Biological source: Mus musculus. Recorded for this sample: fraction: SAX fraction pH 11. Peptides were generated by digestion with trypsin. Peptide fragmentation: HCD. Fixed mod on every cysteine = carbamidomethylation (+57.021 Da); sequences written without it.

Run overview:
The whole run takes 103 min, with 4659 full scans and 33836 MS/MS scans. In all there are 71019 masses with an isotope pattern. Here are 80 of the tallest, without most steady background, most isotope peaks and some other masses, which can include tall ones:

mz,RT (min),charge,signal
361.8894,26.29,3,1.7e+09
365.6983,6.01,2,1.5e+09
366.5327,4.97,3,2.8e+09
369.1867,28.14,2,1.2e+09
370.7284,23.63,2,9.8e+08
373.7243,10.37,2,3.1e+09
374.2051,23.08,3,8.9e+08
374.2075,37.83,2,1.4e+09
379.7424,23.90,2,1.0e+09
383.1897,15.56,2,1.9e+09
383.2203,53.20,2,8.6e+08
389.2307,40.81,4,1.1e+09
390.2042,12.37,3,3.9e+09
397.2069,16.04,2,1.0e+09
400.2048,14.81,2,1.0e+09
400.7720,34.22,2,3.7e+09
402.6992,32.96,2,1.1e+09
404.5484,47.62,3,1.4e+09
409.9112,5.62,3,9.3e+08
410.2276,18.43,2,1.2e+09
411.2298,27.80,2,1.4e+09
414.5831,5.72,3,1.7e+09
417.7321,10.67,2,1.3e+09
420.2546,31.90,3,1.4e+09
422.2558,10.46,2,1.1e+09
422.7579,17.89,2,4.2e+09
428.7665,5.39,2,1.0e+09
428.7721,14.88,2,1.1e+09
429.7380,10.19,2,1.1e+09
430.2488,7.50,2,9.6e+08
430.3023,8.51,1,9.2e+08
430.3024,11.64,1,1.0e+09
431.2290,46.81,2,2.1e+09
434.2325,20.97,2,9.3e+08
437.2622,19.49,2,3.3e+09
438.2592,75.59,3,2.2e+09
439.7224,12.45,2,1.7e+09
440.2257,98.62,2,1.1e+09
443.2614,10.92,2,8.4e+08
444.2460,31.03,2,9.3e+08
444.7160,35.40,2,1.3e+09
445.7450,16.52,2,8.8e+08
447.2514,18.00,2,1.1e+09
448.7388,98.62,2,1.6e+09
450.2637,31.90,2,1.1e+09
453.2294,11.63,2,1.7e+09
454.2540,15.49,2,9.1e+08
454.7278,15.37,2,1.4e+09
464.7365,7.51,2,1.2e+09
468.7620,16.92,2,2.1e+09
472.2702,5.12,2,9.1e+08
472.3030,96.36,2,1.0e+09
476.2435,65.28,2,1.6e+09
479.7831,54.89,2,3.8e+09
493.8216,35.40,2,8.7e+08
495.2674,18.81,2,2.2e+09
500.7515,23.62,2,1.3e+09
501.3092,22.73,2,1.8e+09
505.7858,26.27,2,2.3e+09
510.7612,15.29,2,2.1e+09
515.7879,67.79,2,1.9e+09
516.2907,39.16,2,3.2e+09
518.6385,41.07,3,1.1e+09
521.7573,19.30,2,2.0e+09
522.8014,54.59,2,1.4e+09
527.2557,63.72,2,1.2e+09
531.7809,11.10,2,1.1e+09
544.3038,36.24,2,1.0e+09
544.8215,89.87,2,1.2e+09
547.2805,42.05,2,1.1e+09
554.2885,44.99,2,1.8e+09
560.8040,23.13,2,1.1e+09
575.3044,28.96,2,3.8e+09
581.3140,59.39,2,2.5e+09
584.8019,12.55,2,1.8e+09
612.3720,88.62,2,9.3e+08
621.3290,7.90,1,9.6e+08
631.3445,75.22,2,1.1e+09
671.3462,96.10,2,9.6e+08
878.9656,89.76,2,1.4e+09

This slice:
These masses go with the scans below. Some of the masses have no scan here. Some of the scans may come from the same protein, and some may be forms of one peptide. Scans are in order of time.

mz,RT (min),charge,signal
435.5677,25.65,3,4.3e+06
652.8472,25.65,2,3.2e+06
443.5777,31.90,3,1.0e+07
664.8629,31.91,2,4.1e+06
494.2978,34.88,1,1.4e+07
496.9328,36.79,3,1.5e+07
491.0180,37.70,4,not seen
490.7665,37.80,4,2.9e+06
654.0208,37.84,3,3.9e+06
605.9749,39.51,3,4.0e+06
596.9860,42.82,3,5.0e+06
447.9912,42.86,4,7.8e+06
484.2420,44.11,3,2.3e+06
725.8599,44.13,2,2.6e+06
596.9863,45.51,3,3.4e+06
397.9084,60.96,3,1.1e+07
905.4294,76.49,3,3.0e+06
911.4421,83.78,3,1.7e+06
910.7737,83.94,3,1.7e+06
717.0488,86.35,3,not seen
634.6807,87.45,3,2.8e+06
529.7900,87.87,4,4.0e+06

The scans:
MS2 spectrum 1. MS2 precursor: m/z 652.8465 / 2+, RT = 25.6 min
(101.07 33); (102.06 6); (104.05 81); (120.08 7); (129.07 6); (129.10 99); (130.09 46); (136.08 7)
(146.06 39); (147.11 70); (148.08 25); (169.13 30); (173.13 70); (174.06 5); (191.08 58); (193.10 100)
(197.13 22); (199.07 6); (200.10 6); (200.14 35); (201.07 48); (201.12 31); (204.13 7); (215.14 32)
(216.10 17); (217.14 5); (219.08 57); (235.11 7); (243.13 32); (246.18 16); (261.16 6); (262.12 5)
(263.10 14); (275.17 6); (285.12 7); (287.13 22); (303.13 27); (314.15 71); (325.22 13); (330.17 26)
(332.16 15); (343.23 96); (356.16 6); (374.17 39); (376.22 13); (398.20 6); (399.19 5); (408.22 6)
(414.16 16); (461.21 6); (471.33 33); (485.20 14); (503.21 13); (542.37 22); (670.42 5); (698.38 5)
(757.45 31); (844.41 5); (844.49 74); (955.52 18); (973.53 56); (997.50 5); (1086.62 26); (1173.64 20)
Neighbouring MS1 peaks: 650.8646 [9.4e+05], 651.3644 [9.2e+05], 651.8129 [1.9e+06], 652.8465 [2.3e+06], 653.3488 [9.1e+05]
Call: MSLESSQAKPVK 99%
Protein: Proliferation marker protein Ki-67 (Mki67, E9PVX6)
Peaks accounted for: y1-H2O = 129.10; y3 = 343.23; imm(M) = 104.05; y8 = 844.49; b3-H2O = 314.15; y1 = 147.11; internal SL-CO = 173.13; a2 = 191.08; b2 = 219.08; y9 = 973.53; b2-H2O = 201.07; y1-NH3 = 130.09; internal SSQA = 374.17; internal AK = 200.14; imm(Q) = 101.07; y4 = 471.33; internal LE-CO = 215.14; internal LE = 243.13; y7 = 757.45; internal SL = 201.12; internal PV-CO = 169.13; internal SSQ = 303.13; y10 = 1086.62; internal SLE = 330.17; internal PV = 197.13; internal SQA = 287.13; y5 = 542.37; y11 = 1173.64; y9-H2O = 955.52; internal SQ = 216.10; y2 = 246.18; b3 = 332.16; y3-H2O = 325.22; internal SSQ-H2O = 285.12; internal QA = 200.10; imm(E) = 102.06; b4 = 461.21; y6 = 670.42

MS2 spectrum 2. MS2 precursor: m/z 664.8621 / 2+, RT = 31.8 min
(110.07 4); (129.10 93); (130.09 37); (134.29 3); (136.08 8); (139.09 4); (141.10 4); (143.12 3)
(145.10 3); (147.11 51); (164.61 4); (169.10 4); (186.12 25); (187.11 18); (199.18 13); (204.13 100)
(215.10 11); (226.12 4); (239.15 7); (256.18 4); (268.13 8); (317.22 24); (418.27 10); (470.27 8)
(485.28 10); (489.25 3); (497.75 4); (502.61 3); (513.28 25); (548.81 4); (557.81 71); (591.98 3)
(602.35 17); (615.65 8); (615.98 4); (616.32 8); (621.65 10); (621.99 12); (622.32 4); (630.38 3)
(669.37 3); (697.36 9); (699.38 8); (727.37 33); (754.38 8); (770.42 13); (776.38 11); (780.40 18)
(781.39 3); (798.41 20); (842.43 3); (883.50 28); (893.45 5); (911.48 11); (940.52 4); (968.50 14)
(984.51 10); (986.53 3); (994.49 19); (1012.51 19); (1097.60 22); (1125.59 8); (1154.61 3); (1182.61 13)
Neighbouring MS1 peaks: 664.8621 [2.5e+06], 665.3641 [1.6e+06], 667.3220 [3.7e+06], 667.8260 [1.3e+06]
Call: VDVRQEPSTLGK 99%
Protein: Proliferation marker protein Ki-67 (Mki67, E9PVX6)
Peaks accounted for: y2 = 204.13; y1-H2O = 129.10; y10²⁺ = 557.81; y1 = 147.11; y1-NH3 = 130.09; b6 = 727.37; y2-H2O = 186.12; internal VRQE = 513.28; y3 = 317.22; y10-NH3 = 1097.60; b9-H2O = 994.49; b9 = 1012.51; a2 = 187.11; y6 = 602.35; b11 = 1182.61; b2 = 215.10; y4 = 418.27; a9 = 984.51; b10 = 1125.59; b4 = 470.27; a6 = 699.38; b8-H2O = 893.45; internal VR = 256.18; b9-H2O²⁺ = 497.75; y10-H2O²⁺ = 548.81; a11 = 1154.61; y8-NH3 = 842.43

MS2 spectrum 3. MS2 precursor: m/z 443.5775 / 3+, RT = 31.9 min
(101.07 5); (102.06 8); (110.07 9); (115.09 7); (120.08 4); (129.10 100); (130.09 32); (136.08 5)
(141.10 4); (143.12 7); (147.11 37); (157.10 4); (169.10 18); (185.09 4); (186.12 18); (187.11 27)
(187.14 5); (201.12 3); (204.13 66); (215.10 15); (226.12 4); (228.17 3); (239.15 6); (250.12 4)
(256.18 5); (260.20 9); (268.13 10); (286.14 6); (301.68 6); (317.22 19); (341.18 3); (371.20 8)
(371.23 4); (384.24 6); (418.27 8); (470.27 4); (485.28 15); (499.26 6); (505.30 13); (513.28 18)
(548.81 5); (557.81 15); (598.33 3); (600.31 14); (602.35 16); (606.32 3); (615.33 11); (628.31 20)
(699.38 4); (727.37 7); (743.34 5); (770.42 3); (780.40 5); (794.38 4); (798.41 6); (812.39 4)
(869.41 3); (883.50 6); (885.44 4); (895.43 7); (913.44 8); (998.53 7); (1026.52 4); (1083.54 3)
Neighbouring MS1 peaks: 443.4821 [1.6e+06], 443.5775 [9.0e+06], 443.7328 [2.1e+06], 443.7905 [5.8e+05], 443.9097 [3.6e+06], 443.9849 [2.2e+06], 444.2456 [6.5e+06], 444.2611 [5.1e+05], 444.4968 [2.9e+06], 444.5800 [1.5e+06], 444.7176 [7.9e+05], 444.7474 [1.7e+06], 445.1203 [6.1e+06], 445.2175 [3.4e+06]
Same neutral mass as scan 2, in a different charge state and at about the same time. The peaks in common include scan 2's b4, b6, y1, y2, y3, y4, y6 and y10²⁺.
Call: VDVRQEPSTLGK 99%
Protein: Proliferation marker protein Ki-67 (Mki67, E9PVX6)
Peaks accounted for: y1-H2O = 129.10; y2 = 204.13; y1 = 147.11; y1-NH3 = 130.09; a2 = 187.11; y3 = 317.22; y2-H2O = 186.12; internal VRQE = 513.28; y6 = 602.35; y10²⁺ = 557.81; b2 = 215.10; y5 = 505.30; y11²⁺ = 615.33; internal PST-H2O = 268.13; y4 = 418.27; imm(E) = 102.06; internal DVR = 371.20; y9-NH3 = 998.53; b6 = 727.37; y6²⁺ = 301.68; internal PST = 286.14; internal DVRQ = 499.26; internal VRQ = 384.24; imm(Q) = 101.07; internal VR = 256.18; y10-H2O²⁺ = 548.81; internal PS-CO = 157.10; b4 = 470.27; a6 = 699.38; internal PS = 185.09; b5 = 598.33; y11-H2O²⁺ = 606.32; y4-NH3²⁺ = 201.12

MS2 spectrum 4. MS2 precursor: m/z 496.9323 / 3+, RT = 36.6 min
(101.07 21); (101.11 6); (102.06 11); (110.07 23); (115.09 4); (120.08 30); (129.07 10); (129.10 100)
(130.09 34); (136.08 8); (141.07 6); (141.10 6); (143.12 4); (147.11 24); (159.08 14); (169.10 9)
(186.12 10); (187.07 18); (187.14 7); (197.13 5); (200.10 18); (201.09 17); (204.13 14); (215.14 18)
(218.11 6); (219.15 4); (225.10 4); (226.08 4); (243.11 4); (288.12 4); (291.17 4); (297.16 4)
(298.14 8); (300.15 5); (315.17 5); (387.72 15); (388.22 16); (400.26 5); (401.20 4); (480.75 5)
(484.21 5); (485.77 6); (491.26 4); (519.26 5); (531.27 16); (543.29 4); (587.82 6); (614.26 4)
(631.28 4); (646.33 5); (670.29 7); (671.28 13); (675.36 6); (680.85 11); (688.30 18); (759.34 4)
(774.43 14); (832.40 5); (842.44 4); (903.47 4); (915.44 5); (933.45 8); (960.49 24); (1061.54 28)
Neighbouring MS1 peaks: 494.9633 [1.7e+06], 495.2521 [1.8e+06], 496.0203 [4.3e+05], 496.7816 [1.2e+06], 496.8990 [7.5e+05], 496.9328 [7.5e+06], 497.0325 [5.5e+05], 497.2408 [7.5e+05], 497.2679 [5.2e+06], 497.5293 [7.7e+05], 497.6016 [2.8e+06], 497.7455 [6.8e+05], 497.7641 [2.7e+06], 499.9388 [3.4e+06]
Call: KGEITGEVRMPSGK 65%; alternatively KGELTGEVRMPSGK 35%
I/L variants: identical fragment masses.
Protein: Filamin-A (Flna, Q8BTM8) (or a close relative)
Fragments explained for the first candidate: y1-H2O = 129.10; y1-NH3 = 130.09; y10 = 1061.54; y1 = 147.11; y9 = 960.49; y10²⁺ = 531.27; y4 = 388.22; y7²⁺ = 387.72; y2 = 204.13; y7 = 774.43; imm(E) = 102.06; y13²⁺ = 680.85; b2 = 186.12; b2-NH3 = 169.10; b3-NH3 = 298.14; y11²⁺ = 587.82; y6 = 675.36; b9²⁺ = 485.77; a1 = 101.11; b3 = 315.17; y9²⁺ = 480.75; internal GEI = 300.15; y5 = 519.26; y8 = 903.47; y3 = 291.17; precursor-NH3³⁺ = 491.26; b3-H2O = 297.16; internal GEIT = 401.20; internal TGE = 288.12

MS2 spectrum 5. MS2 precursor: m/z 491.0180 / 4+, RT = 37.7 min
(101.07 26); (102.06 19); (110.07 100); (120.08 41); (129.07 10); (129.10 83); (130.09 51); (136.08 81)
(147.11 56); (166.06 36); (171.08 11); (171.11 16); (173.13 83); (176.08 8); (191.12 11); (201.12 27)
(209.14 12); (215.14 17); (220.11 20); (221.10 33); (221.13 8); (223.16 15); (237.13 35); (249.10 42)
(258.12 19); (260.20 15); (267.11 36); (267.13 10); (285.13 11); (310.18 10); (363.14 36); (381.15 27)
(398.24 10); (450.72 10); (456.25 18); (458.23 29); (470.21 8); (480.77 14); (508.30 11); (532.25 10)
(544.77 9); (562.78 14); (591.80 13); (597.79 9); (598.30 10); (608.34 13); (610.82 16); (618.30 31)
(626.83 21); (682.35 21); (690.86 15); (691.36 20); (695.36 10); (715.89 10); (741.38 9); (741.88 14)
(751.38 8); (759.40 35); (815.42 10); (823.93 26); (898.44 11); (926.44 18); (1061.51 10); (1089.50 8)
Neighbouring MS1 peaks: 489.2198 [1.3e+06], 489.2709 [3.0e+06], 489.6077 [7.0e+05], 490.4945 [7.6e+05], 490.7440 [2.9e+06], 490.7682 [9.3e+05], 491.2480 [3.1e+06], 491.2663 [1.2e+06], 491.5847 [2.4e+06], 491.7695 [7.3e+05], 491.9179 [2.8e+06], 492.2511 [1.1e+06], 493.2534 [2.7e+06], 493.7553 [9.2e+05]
Call: ISLESSQAEPVRTRASTK isolated at M+1 90%
Protein: Proliferation marker protein Ki-67 (Mki67, E9PVX6)
Peaks accounted for: a2 = 173.13; y1-H2O = 129.10; y1 = 147.11; y1-NH3 = 130.09; y14²⁺ = 759.40; b2 = 201.12; imm(Q) = 101.07; y15²⁺ = 823.93; b13-NH3²⁺ = 691.36; imm(E) = 102.06; b13-H2O²⁺ = 690.86; y11²⁺ = 608.34; y9²⁺ = 508.30; y13²⁺ = 715.89; y15-NH3²⁺ = 815.42

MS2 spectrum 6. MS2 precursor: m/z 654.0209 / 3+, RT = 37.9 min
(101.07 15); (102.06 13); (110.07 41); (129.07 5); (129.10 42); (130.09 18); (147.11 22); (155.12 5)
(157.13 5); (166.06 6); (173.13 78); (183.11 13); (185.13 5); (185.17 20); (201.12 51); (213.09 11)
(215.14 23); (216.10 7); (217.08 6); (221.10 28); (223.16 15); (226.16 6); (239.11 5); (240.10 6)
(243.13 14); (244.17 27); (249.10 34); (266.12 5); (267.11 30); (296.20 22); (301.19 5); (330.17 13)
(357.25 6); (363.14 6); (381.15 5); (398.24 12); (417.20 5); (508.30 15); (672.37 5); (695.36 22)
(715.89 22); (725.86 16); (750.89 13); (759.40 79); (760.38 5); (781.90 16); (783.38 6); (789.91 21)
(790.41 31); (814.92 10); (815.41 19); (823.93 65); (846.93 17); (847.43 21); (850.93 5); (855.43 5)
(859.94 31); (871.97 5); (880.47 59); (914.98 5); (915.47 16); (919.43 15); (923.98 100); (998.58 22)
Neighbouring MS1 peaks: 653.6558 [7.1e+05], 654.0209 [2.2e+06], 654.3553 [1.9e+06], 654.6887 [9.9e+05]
Call: ISLESSQAEPVRTRASTK 90%
Protein: Proliferation marker protein Ki-67 (Mki67, E9PVX6)
Peaks accounted for: y17²⁺ = 923.98; y14²⁺ = 759.40; a2 = 173.13; y15²⁺ = 823.93; y16²⁺ = 880.47; b2 = 201.12; y1-H2O = 129.10; internal LE-CO = 215.14; y1 = 147.11; y13²⁺ = 715.89; y9-NH3 = 998.58; b3-H2O = 296.20; y15-NH3²⁺ = 815.41; y1-NH3 = 130.09; y17-NH3²⁺ = 915.47; y9²⁺ = 508.30; imm(Q) = 101.07; internal LE = 243.13; internal SLE = 330.17; imm(E) = 102.06; y14-NH3²⁺ = 750.89; b2-H2O = 183.11; y15-H2O²⁺ = 814.92; internal SQ = 216.10; internal ES = 217.08; y12²⁺ = 672.37; internal SLES = 417.20; y17-H2O²⁺ = 914.98

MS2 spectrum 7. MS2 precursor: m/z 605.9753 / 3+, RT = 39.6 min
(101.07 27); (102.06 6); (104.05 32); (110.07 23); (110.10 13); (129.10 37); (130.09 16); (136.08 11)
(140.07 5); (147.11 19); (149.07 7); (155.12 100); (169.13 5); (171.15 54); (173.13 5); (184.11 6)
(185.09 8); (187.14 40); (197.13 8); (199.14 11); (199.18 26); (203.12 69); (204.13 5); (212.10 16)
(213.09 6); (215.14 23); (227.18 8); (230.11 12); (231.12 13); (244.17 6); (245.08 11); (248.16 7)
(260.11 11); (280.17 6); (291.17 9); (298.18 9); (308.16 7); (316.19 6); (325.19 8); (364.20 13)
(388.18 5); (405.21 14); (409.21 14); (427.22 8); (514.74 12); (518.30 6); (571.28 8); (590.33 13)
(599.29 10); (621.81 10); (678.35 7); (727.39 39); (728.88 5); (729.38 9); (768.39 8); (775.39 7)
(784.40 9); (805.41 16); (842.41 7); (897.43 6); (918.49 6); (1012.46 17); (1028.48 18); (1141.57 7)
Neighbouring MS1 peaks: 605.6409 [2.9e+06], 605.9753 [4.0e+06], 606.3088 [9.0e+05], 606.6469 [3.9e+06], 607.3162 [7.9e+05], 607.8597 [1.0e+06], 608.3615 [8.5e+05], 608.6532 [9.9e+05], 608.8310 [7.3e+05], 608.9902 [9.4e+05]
Call: VMQTLTLGEDHGRETK isolated at M+1 99%
Protein: Proliferation marker protein Ki-67 (Mki67, E9PVX6)
Peaks accounted for: a2 = 203.12; y6 = 727.39; y1-H2O = 129.10; imm(M) = 104.05; imm(Q) = 101.07; imm(H) = 110.07; y1 = 147.11; y9 = 1028.48; y1-NH3 = 130.09; y5 = 590.33; b2 = 231.12; y6²⁺ = 364.20; y9²⁺ = 514.74; y11²⁺ = 621.81; internal TLT-H2O = 298.18; y13²⁺+i = 729.38; y10²⁺ = 571.28; y2 = 248.16; y7 = 842.41; y10 = 1141.57; y12²⁺ = 678.35; internal TLT = 316.19; imm(E) = 102.06; y13²⁺ = 728.88

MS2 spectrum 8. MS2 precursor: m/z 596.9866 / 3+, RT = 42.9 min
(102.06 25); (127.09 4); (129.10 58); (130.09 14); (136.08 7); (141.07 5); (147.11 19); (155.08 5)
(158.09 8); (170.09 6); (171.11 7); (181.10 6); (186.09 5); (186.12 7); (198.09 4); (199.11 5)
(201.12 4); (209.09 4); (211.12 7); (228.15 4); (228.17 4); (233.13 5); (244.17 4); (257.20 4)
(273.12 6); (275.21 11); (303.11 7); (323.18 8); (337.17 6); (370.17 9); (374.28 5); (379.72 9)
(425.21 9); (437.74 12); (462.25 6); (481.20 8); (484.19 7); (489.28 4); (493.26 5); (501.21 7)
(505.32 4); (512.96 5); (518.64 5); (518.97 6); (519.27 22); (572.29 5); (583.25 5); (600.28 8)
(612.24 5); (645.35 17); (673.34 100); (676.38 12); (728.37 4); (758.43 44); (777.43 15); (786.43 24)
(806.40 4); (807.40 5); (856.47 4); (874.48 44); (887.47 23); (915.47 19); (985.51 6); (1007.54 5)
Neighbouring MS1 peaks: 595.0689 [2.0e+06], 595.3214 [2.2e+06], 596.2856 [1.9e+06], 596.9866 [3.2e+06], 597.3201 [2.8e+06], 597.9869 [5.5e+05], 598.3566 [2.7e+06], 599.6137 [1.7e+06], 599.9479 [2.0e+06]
Call: ARAYGPGIEPTGNMVKK 99%
Protein: Filamin-A (Flna, Q8BTM8)
Peaks accounted for: b7 = 673.34; y1-H2O = 129.10; y8 = 874.48; a8 = 758.43; imm(E) = 102.06; b8 = 786.43; a9 = 887.47; b5 = 519.27; b9 = 915.47; y1 = 147.11; a7 = 645.35; y7 = 777.43; y1-NH3 = 130.09; y6 = 676.38; y8²⁺ = 437.74; y2 = 275.21; internal PTGN = 370.17; internal PTGNMV = 600.28; b2-NH3 = 211.12; internal PTGNM = 501.21; internal GNM = 303.11; imm(Y) = 136.08; internal GI = 171.11; internal TGN = 273.12; b7²⁺ = 337.17; y9-H2O = 985.51; b4 = 462.25; internal PT-H2O = 181.10; y3 = 374.28; internal GP = 155.08; y9-H2O²⁺ = 493.26; internal PT = 199.11; y2-H2O = 257.20; y8-H2O = 856.47; internal GP-CO = 127.09; y4 = 505.32; internal VK = 228.17; b2 = 228.15

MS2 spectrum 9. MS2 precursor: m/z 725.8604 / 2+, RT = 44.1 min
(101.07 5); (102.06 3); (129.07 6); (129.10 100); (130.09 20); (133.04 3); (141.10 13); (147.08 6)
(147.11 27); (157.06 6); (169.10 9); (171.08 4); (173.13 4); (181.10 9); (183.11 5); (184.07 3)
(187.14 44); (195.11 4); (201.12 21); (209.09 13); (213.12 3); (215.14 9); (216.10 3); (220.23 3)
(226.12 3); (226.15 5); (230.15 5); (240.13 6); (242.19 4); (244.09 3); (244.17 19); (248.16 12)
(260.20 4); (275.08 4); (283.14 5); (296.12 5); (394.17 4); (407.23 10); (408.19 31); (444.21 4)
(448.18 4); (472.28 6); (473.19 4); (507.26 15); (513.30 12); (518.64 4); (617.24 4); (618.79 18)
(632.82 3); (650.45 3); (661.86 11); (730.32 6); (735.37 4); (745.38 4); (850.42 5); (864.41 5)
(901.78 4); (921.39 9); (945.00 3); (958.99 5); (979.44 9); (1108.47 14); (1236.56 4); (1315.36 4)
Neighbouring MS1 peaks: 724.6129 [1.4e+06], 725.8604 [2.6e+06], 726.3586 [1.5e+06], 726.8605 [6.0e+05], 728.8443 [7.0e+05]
Call: TLKEDEDIVCTK 99%
Protein: Proliferation marker protein Ki-67 (Mki67, E9PVX6)
Peaks accounted for: y1-H2O = 129.10; a2 = 187.14; y3 = 408.19; y1 = 147.11; y1-NH3 = 130.09; y10²⁺ = 618.79; y4 = 507.26; y9 = 1108.47; y2 = 248.16; y8 = 979.44; b2 = 215.14; b4 = 472.28; y2-H2O = 230.15; y7 = 864.41; y6 = 735.37; y10 = 1236.56; internal DEDI = 473.19; imm(E) = 102.06; imm(C(cam)) = 133.04

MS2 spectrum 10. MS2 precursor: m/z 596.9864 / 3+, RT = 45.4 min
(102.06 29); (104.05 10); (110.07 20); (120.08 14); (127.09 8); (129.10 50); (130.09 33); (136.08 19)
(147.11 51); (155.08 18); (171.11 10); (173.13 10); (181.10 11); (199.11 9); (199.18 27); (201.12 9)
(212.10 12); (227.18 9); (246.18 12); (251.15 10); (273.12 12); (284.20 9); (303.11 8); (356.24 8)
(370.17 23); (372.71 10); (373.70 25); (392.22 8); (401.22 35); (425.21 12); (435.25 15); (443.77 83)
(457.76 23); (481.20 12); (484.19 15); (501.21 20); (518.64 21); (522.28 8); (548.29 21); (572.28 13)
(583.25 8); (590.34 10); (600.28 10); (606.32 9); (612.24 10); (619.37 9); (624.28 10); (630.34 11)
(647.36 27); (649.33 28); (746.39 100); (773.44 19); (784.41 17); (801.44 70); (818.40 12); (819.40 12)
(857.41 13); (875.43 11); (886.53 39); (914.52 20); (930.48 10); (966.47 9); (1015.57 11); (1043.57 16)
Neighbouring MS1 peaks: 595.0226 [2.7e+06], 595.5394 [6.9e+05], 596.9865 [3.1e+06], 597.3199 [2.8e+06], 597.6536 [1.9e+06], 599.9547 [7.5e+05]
Call: KARAYGPGIEPTGNMVK 99%
Protein: Filamin-A (Flna, Q8BTM8)
Peaks accounted for: y7 = 746.39; b8 = 801.44; y1 = 147.11; y1-H2O = 129.10; a9 = 886.53; b8²⁺ = 401.22; y1-NH3 = 130.09; imm(E) = 102.06; y6 = 649.33; b6 = 647.36; y7²⁺ = 373.70; b9²⁺ = 457.76; internal PTGN = 370.17; y5 = 548.29; internal PTGNM = 501.21; b9 = 914.52; a8 = 773.44; imm(Y) = 136.08; internal GP = 155.08; b8-NH3 = 784.41; b10 = 1043.57; y8-H2O = 857.41; y2 = 246.18; internal GPG = 212.10; internal TGN = 273.12; a10 = 1015.57; internal PT-H2O = 181.10; y8 = 875.43; b6-NH3 = 630.34; b5 = 590.34; imm(M) = 104.05; b7²⁺ = 372.71; internal PTGNMV = 600.28; internal GI = 171.11; internal PT = 199.11; a6 = 619.37; b3 = 356.24; internal GNM = 303.11; internal GP-CO = 127.09; b10²⁺ = 522.28; b8-H2O²⁺ = 392.22

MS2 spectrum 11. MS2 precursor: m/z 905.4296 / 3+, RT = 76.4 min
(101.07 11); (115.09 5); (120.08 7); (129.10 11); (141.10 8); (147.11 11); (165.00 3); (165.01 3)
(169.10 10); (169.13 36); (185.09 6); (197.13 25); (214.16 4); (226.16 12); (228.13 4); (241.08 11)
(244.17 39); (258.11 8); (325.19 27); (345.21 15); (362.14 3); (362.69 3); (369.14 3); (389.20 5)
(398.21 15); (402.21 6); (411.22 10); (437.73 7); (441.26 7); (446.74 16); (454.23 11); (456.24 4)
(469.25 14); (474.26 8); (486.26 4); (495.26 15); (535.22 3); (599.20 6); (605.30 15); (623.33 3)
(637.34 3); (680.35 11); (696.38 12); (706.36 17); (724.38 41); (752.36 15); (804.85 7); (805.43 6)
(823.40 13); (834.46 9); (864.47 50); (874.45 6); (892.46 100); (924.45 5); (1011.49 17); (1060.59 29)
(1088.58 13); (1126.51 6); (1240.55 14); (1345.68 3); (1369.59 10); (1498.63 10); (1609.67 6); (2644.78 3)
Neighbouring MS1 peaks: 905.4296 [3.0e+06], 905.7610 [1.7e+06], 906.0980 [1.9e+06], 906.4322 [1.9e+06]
Call: SPGRAPGTPAPVQEENDSTAFMETPK 99%
Protein: Proliferation marker protein Ki-67 (Mki67, E9PVX6)
Peaks accounted for: b10 = 892.46; a10 = 864.47; b8 = 724.38; y2 = 244.17; internal PV-CO = 169.13; a12 = 1060.59; internal PVQ = 325.19; internal PV = 197.13; y9 = 1011.49; b8-H2O = 706.36; b10²⁺ = 446.74; y6 = 752.36; b11²⁺ = 495.26; y5 = 605.30; b4 = 398.21; y3 = 345.21; b5 = 469.25; y11 = 1240.55; b12 = 1088.58; y7 = 823.40; a8 = 696.38; y2-H2O = 226.16; internal PVQE = 454.23; y1 = 147.11; imm(Q) = 101.07; y1-H2O = 129.10; b9²⁺ = 411.22; y12 = 1369.59; internal AP = 169.10; y13 = 1498.63; internal AP-CO = 141.10; y4 = 474.26; internal QE = 258.11; b10-H2O²⁺ = 437.73; imm(F) = 120.08; a5 = 441.26; y14-H2O²⁺ = 804.85; b2 = 185.09; b10-H2O = 874.45; b9-H2O²⁺ = 402.21; y14-NH3 = 1609.67; y10 = 1126.51; y8 = 924.45; internal VQ = 228.13; y4-H2O = 456.24; b11-H2O²⁺ = 486.26; internal MET = 362.14; b14 = 1345.68; b8²⁺ = 362.69; b7 = 623.33

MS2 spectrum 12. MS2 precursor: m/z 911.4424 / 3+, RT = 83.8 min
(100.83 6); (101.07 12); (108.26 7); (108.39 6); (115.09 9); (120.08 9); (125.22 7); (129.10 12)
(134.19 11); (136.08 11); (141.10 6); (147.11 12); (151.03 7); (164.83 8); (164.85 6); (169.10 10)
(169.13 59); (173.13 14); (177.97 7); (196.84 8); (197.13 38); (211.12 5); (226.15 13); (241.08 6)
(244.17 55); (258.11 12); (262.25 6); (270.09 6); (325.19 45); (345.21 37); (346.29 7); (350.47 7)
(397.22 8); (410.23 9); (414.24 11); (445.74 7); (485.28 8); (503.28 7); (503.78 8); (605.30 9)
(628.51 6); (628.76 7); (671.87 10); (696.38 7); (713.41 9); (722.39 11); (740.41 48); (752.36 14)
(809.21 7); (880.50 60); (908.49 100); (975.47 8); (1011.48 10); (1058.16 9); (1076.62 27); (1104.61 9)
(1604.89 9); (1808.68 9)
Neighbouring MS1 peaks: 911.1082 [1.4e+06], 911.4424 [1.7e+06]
Call: SLGRAPGTPAPVQEENDSTAFMETPK isolated at M+2 90%
Protein: Proliferation marker protein Ki-67 (Mki67, E9PVX6)
Peaks accounted for: b10 = 908.49; a10 = 880.50; internal PV-CO = 169.13; y2 = 244.17; b8 = 740.41; internal PVQ = 325.19; internal PV = 197.13; y3 = 345.21; a12 = 1076.62; a2 = 173.13; y6 = 752.36; y2-H2O = 226.15; y1 = 147.11; imm(Q) = 101.07; internal QE = 258.11; y1-H2O = 129.10; b4 = 414.24; b8-H2O = 722.39; internal AP = 169.10; y9 = 1011.48; imm(F) = 120.08; b12 = 1104.61; y5 = 605.30; b9-H2O²⁺ = 410.23; b5 = 485.28; b11²⁺+i = 503.78; b4-NH3 = 397.22; b11²⁺ = 503.28; b10-H2O²⁺ = 445.74; internal AP-CO = 141.10

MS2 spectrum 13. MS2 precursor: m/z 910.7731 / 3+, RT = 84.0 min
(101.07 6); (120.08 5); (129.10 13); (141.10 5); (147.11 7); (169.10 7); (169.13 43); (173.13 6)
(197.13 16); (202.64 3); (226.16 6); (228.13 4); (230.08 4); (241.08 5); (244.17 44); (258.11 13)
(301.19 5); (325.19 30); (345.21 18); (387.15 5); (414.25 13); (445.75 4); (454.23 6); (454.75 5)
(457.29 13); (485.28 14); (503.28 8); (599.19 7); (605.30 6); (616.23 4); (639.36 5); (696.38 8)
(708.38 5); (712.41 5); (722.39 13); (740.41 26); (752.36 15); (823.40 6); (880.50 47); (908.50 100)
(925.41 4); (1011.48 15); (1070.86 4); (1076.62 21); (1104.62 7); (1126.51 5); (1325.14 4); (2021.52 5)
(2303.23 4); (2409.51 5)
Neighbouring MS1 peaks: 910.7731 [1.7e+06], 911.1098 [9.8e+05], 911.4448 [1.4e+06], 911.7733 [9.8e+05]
Call: SLGRAPGTPAPVQEENDSTAFMETPK 99%
Protein: Proliferation marker protein Ki-67 (Mki67, E9PVX6)
Peaks accounted for: b10 = 908.50; a10 = 880.50; y2 = 244.17; internal PV-CO = 169.13; internal PVQ = 325.19; b8 = 740.41; a12 = 1076.62; y3 = 345.21; internal PV = 197.13; y6 = 752.36; y9 = 1011.48; b5 = 485.28; y1-H2O = 129.10; b8-H2O = 722.39; b4 = 414.25; internal QE = 258.11; a5 = 457.29; b11²⁺ = 503.28; b12 = 1104.62; y1 = 147.11; internal AP = 169.10; a2 = 173.13; y5 = 605.30; internal PVQE = 454.23; imm(Q) = 101.07; y2-H2O = 226.16; y7 = 823.40; y10 = 1126.51; imm(F) = 120.08; internal QEE = 387.15; b7 = 639.36; internal AP-CO = 141.10; a8 = 712.41; b10²⁺ = 454.75; b10-H2O²⁺ = 445.75; internal VQ = 228.13; internal ND = 230.08

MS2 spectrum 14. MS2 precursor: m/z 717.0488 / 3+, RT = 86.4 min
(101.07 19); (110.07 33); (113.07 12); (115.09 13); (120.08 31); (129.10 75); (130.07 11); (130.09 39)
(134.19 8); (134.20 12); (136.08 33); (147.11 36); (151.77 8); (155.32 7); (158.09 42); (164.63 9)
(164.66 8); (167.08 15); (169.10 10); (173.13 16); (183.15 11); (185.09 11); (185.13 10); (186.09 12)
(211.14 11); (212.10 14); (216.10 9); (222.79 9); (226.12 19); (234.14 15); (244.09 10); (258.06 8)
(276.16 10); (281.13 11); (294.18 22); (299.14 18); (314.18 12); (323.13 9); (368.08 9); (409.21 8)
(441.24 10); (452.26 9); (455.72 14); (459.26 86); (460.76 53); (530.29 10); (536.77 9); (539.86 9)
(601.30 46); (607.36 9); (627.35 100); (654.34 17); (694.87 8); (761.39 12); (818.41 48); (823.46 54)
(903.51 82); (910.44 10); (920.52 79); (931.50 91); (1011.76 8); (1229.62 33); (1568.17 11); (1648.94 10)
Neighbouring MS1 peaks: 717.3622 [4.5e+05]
Call: AFRSLGEGLPSNPPVPAPQSK 99%
Protein: SH3 domain-containing protein 19 (Sh3d19, Q91X43)
Peaks accounted for: y6 = 627.35; b9 = 931.50; y4 = 459.26; a9 = 903.51; y9 = 920.52; y1-H2O = 129.10; y8 = 823.46; y9²⁺ = 460.76; b8 = 818.41; y1-NH3 = 130.09; y1 = 147.11; b12 = 1229.62; imm(F) = 120.08; internal PPV = 294.18; imm(Q) = 101.07; internal PQ = 226.12; internal PSN = 299.14; y2 = 234.14; internal PS-H2O = 167.08; internal NP = 212.10; y6²⁺ = 314.18; b7 = 761.39; internal PSN-H2O = 281.13; internal LP = 211.14; internal PS = 185.09; internal LP-CO = 183.15; y5 = 530.29; y4-H2O = 441.24; internal PA = 169.10; internal GEG = 244.09; internal QS = 216.10

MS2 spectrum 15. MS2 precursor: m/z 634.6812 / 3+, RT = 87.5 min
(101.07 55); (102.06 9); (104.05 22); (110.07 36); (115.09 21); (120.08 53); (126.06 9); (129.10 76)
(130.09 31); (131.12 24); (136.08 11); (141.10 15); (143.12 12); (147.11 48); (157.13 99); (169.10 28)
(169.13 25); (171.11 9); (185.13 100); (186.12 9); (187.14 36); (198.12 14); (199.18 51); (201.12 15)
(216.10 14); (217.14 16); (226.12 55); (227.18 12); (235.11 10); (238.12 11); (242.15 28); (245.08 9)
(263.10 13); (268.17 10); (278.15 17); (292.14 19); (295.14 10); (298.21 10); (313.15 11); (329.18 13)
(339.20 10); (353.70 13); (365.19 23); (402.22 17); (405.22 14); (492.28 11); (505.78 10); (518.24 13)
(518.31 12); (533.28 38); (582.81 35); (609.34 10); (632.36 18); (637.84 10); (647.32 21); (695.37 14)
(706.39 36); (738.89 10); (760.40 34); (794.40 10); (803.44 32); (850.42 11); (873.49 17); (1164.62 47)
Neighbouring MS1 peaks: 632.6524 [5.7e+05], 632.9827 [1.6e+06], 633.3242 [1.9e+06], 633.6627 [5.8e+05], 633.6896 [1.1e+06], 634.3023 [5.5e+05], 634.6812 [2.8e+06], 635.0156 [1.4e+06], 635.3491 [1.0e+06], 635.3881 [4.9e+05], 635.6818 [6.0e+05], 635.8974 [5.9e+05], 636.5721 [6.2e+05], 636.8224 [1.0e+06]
Call: IALQSPQPGHIINPASMK 99%
Protein: Proliferation marker protein Ki-67 (Mki67, E9PVX6)
Peaks accounted for: b2 = 185.13; a2 = 157.13; y1-H2O = 129.10; imm(Q) = 101.07; internal PQ = 226.12; internal II-CO = 199.18; y1 = 147.11; y11 = 1164.62; y5 = 533.28; imm(H) = 110.07; y11²⁺ = 582.81; y7 = 760.40; y1-NH3 = 130.09; internal PA = 169.10; internal LQ = 242.15; y3 = 365.19; imm(M) = 104.05; y6 = 647.32; internal PGH = 292.14; internal PGHIIN = 632.36; y8 = 873.49; y2 = 278.15; internal PA-CO = 141.10; internal PQ-CO = 198.12; y13²⁺ = 695.37; internal QS = 216.10; internal PGHI = 405.22; internal LQS = 329.18; internal II = 227.18; internal PGHII = 518.31; internal QSP = 313.15; y9²⁺ = 505.78; y15-NH3²⁺ = 794.40; y12-H2O²⁺ = 637.84; internal QSP-H2O = 295.14; y14²⁺ = 738.89; b3 = 298.21

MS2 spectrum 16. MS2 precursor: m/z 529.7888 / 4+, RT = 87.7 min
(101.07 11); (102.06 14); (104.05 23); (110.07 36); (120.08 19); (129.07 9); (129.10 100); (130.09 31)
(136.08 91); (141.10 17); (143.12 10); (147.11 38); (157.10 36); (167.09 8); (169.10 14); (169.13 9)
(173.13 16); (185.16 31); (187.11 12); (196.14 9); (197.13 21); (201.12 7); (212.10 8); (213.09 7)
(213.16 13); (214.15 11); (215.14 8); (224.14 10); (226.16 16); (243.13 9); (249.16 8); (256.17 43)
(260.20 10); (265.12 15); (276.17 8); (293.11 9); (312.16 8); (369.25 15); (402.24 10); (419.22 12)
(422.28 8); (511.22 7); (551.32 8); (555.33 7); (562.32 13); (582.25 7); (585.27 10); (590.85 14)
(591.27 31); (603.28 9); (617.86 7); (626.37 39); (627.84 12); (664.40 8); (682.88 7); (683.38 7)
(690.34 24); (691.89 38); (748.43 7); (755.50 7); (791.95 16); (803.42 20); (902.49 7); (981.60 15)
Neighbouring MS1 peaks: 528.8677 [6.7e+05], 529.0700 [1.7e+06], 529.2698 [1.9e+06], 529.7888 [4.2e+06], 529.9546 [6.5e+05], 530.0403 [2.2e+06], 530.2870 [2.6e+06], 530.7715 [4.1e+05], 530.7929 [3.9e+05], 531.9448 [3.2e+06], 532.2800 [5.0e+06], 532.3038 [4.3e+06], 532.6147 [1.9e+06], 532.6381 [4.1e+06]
Call: QLYESLMAAHVSRDRVIK 90%
Protein: Protein MIX23 (Mix23, Q8R3Q6)
Peaks accounted for: y1-H2O = 129.10; imm(Y) = 136.08; y11²⁺ = 626.37; y12²⁺ = 691.89; y1 = 147.11; imm(H) = 110.07; y1-NH3 = 130.09; imm(M) = 104.05; y14²⁺ = 791.95; imm(E) = 102.06; y10²⁺ = 590.85; a1 = 101.07; a2 = 214.15; y2 = 260.20; b2-H2O = 224.14; b5-H2O = 603.28; y13²⁺ = 748.43; y12-NH3²⁺ = 683.38; y9²⁺ = 555.33; y12-H2O²⁺ = 682.88; y11-NH3²⁺ = 617.86

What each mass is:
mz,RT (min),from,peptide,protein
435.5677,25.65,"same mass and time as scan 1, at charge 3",MSLESSQAKPVK,Mki67
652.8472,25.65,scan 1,MSLESSQAKPVK,Mki67
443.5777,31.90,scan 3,VDVRQEPSTLGK,Mki67
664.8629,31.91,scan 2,VDVRQEPSTLGK,Mki67
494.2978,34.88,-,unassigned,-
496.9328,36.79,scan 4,KGEITGEVRMPSGK (I or L uncertain),Flna (or a close relative)
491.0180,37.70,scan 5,ISLESSQAEPVRTRASTK isolated at M+1,Mki67
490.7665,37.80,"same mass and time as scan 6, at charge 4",ISLESSQAEPVRTRASTK,Mki67
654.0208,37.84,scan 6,ISLESSQAEPVRTRASTK,Mki67
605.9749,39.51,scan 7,VMQTLTLGEDHGRETK isolated at M+1,Mki67
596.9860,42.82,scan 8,ARAYGPGIEPTGNMVKK,Flna
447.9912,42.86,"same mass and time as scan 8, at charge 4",ARAYGPGIEPTGNMVKK,Flna
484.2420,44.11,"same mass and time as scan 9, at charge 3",TLKEDEDIVCTK,Mki67
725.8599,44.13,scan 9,TLKEDEDIVCTK,Mki67
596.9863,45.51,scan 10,KARAYGPGIEPTGNMVK,Flna
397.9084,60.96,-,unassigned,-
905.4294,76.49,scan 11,SPGRAPGTPAPVQEENDSTAFMETPK,Mki67
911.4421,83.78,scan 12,SLGRAPGTPAPVQEENDSTAFMETPK isolated at M+2,Mki67
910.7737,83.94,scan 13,SLGRAPGTPAPVQEENDSTAFMETPK,Mki67
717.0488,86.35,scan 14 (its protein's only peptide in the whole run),AFRSLGEGLPSNPPVPAPQSK,Sh3d19 (rests on one peptide)
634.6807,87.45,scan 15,IALQSPQPGHIINPASMK,Mki67
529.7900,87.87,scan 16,QLYESLMAAHVSRDRVIK,Mix23

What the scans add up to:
- Scans 1, 2, 3, 5, 6, 7, 9, 11, 12, 13 and 15: 8 peptides of Proliferation marker protein Ki-67 (Mki67, E9PVX6). These scans cover residues 1137-1148, 1152-1177, 1821-1838, 1982-2007, 2178-2189, 2299-2316, 2345-2360 and 3160-3171 of its 3177 residues.
- Scans 4, 8 and 10: 3 peptides of Filamin-A (Flna, Q8BTM8). These scans cover residues 283-300 and 1801-1814 of its 2647 residues. 1 of the peptides could also come from a close relative.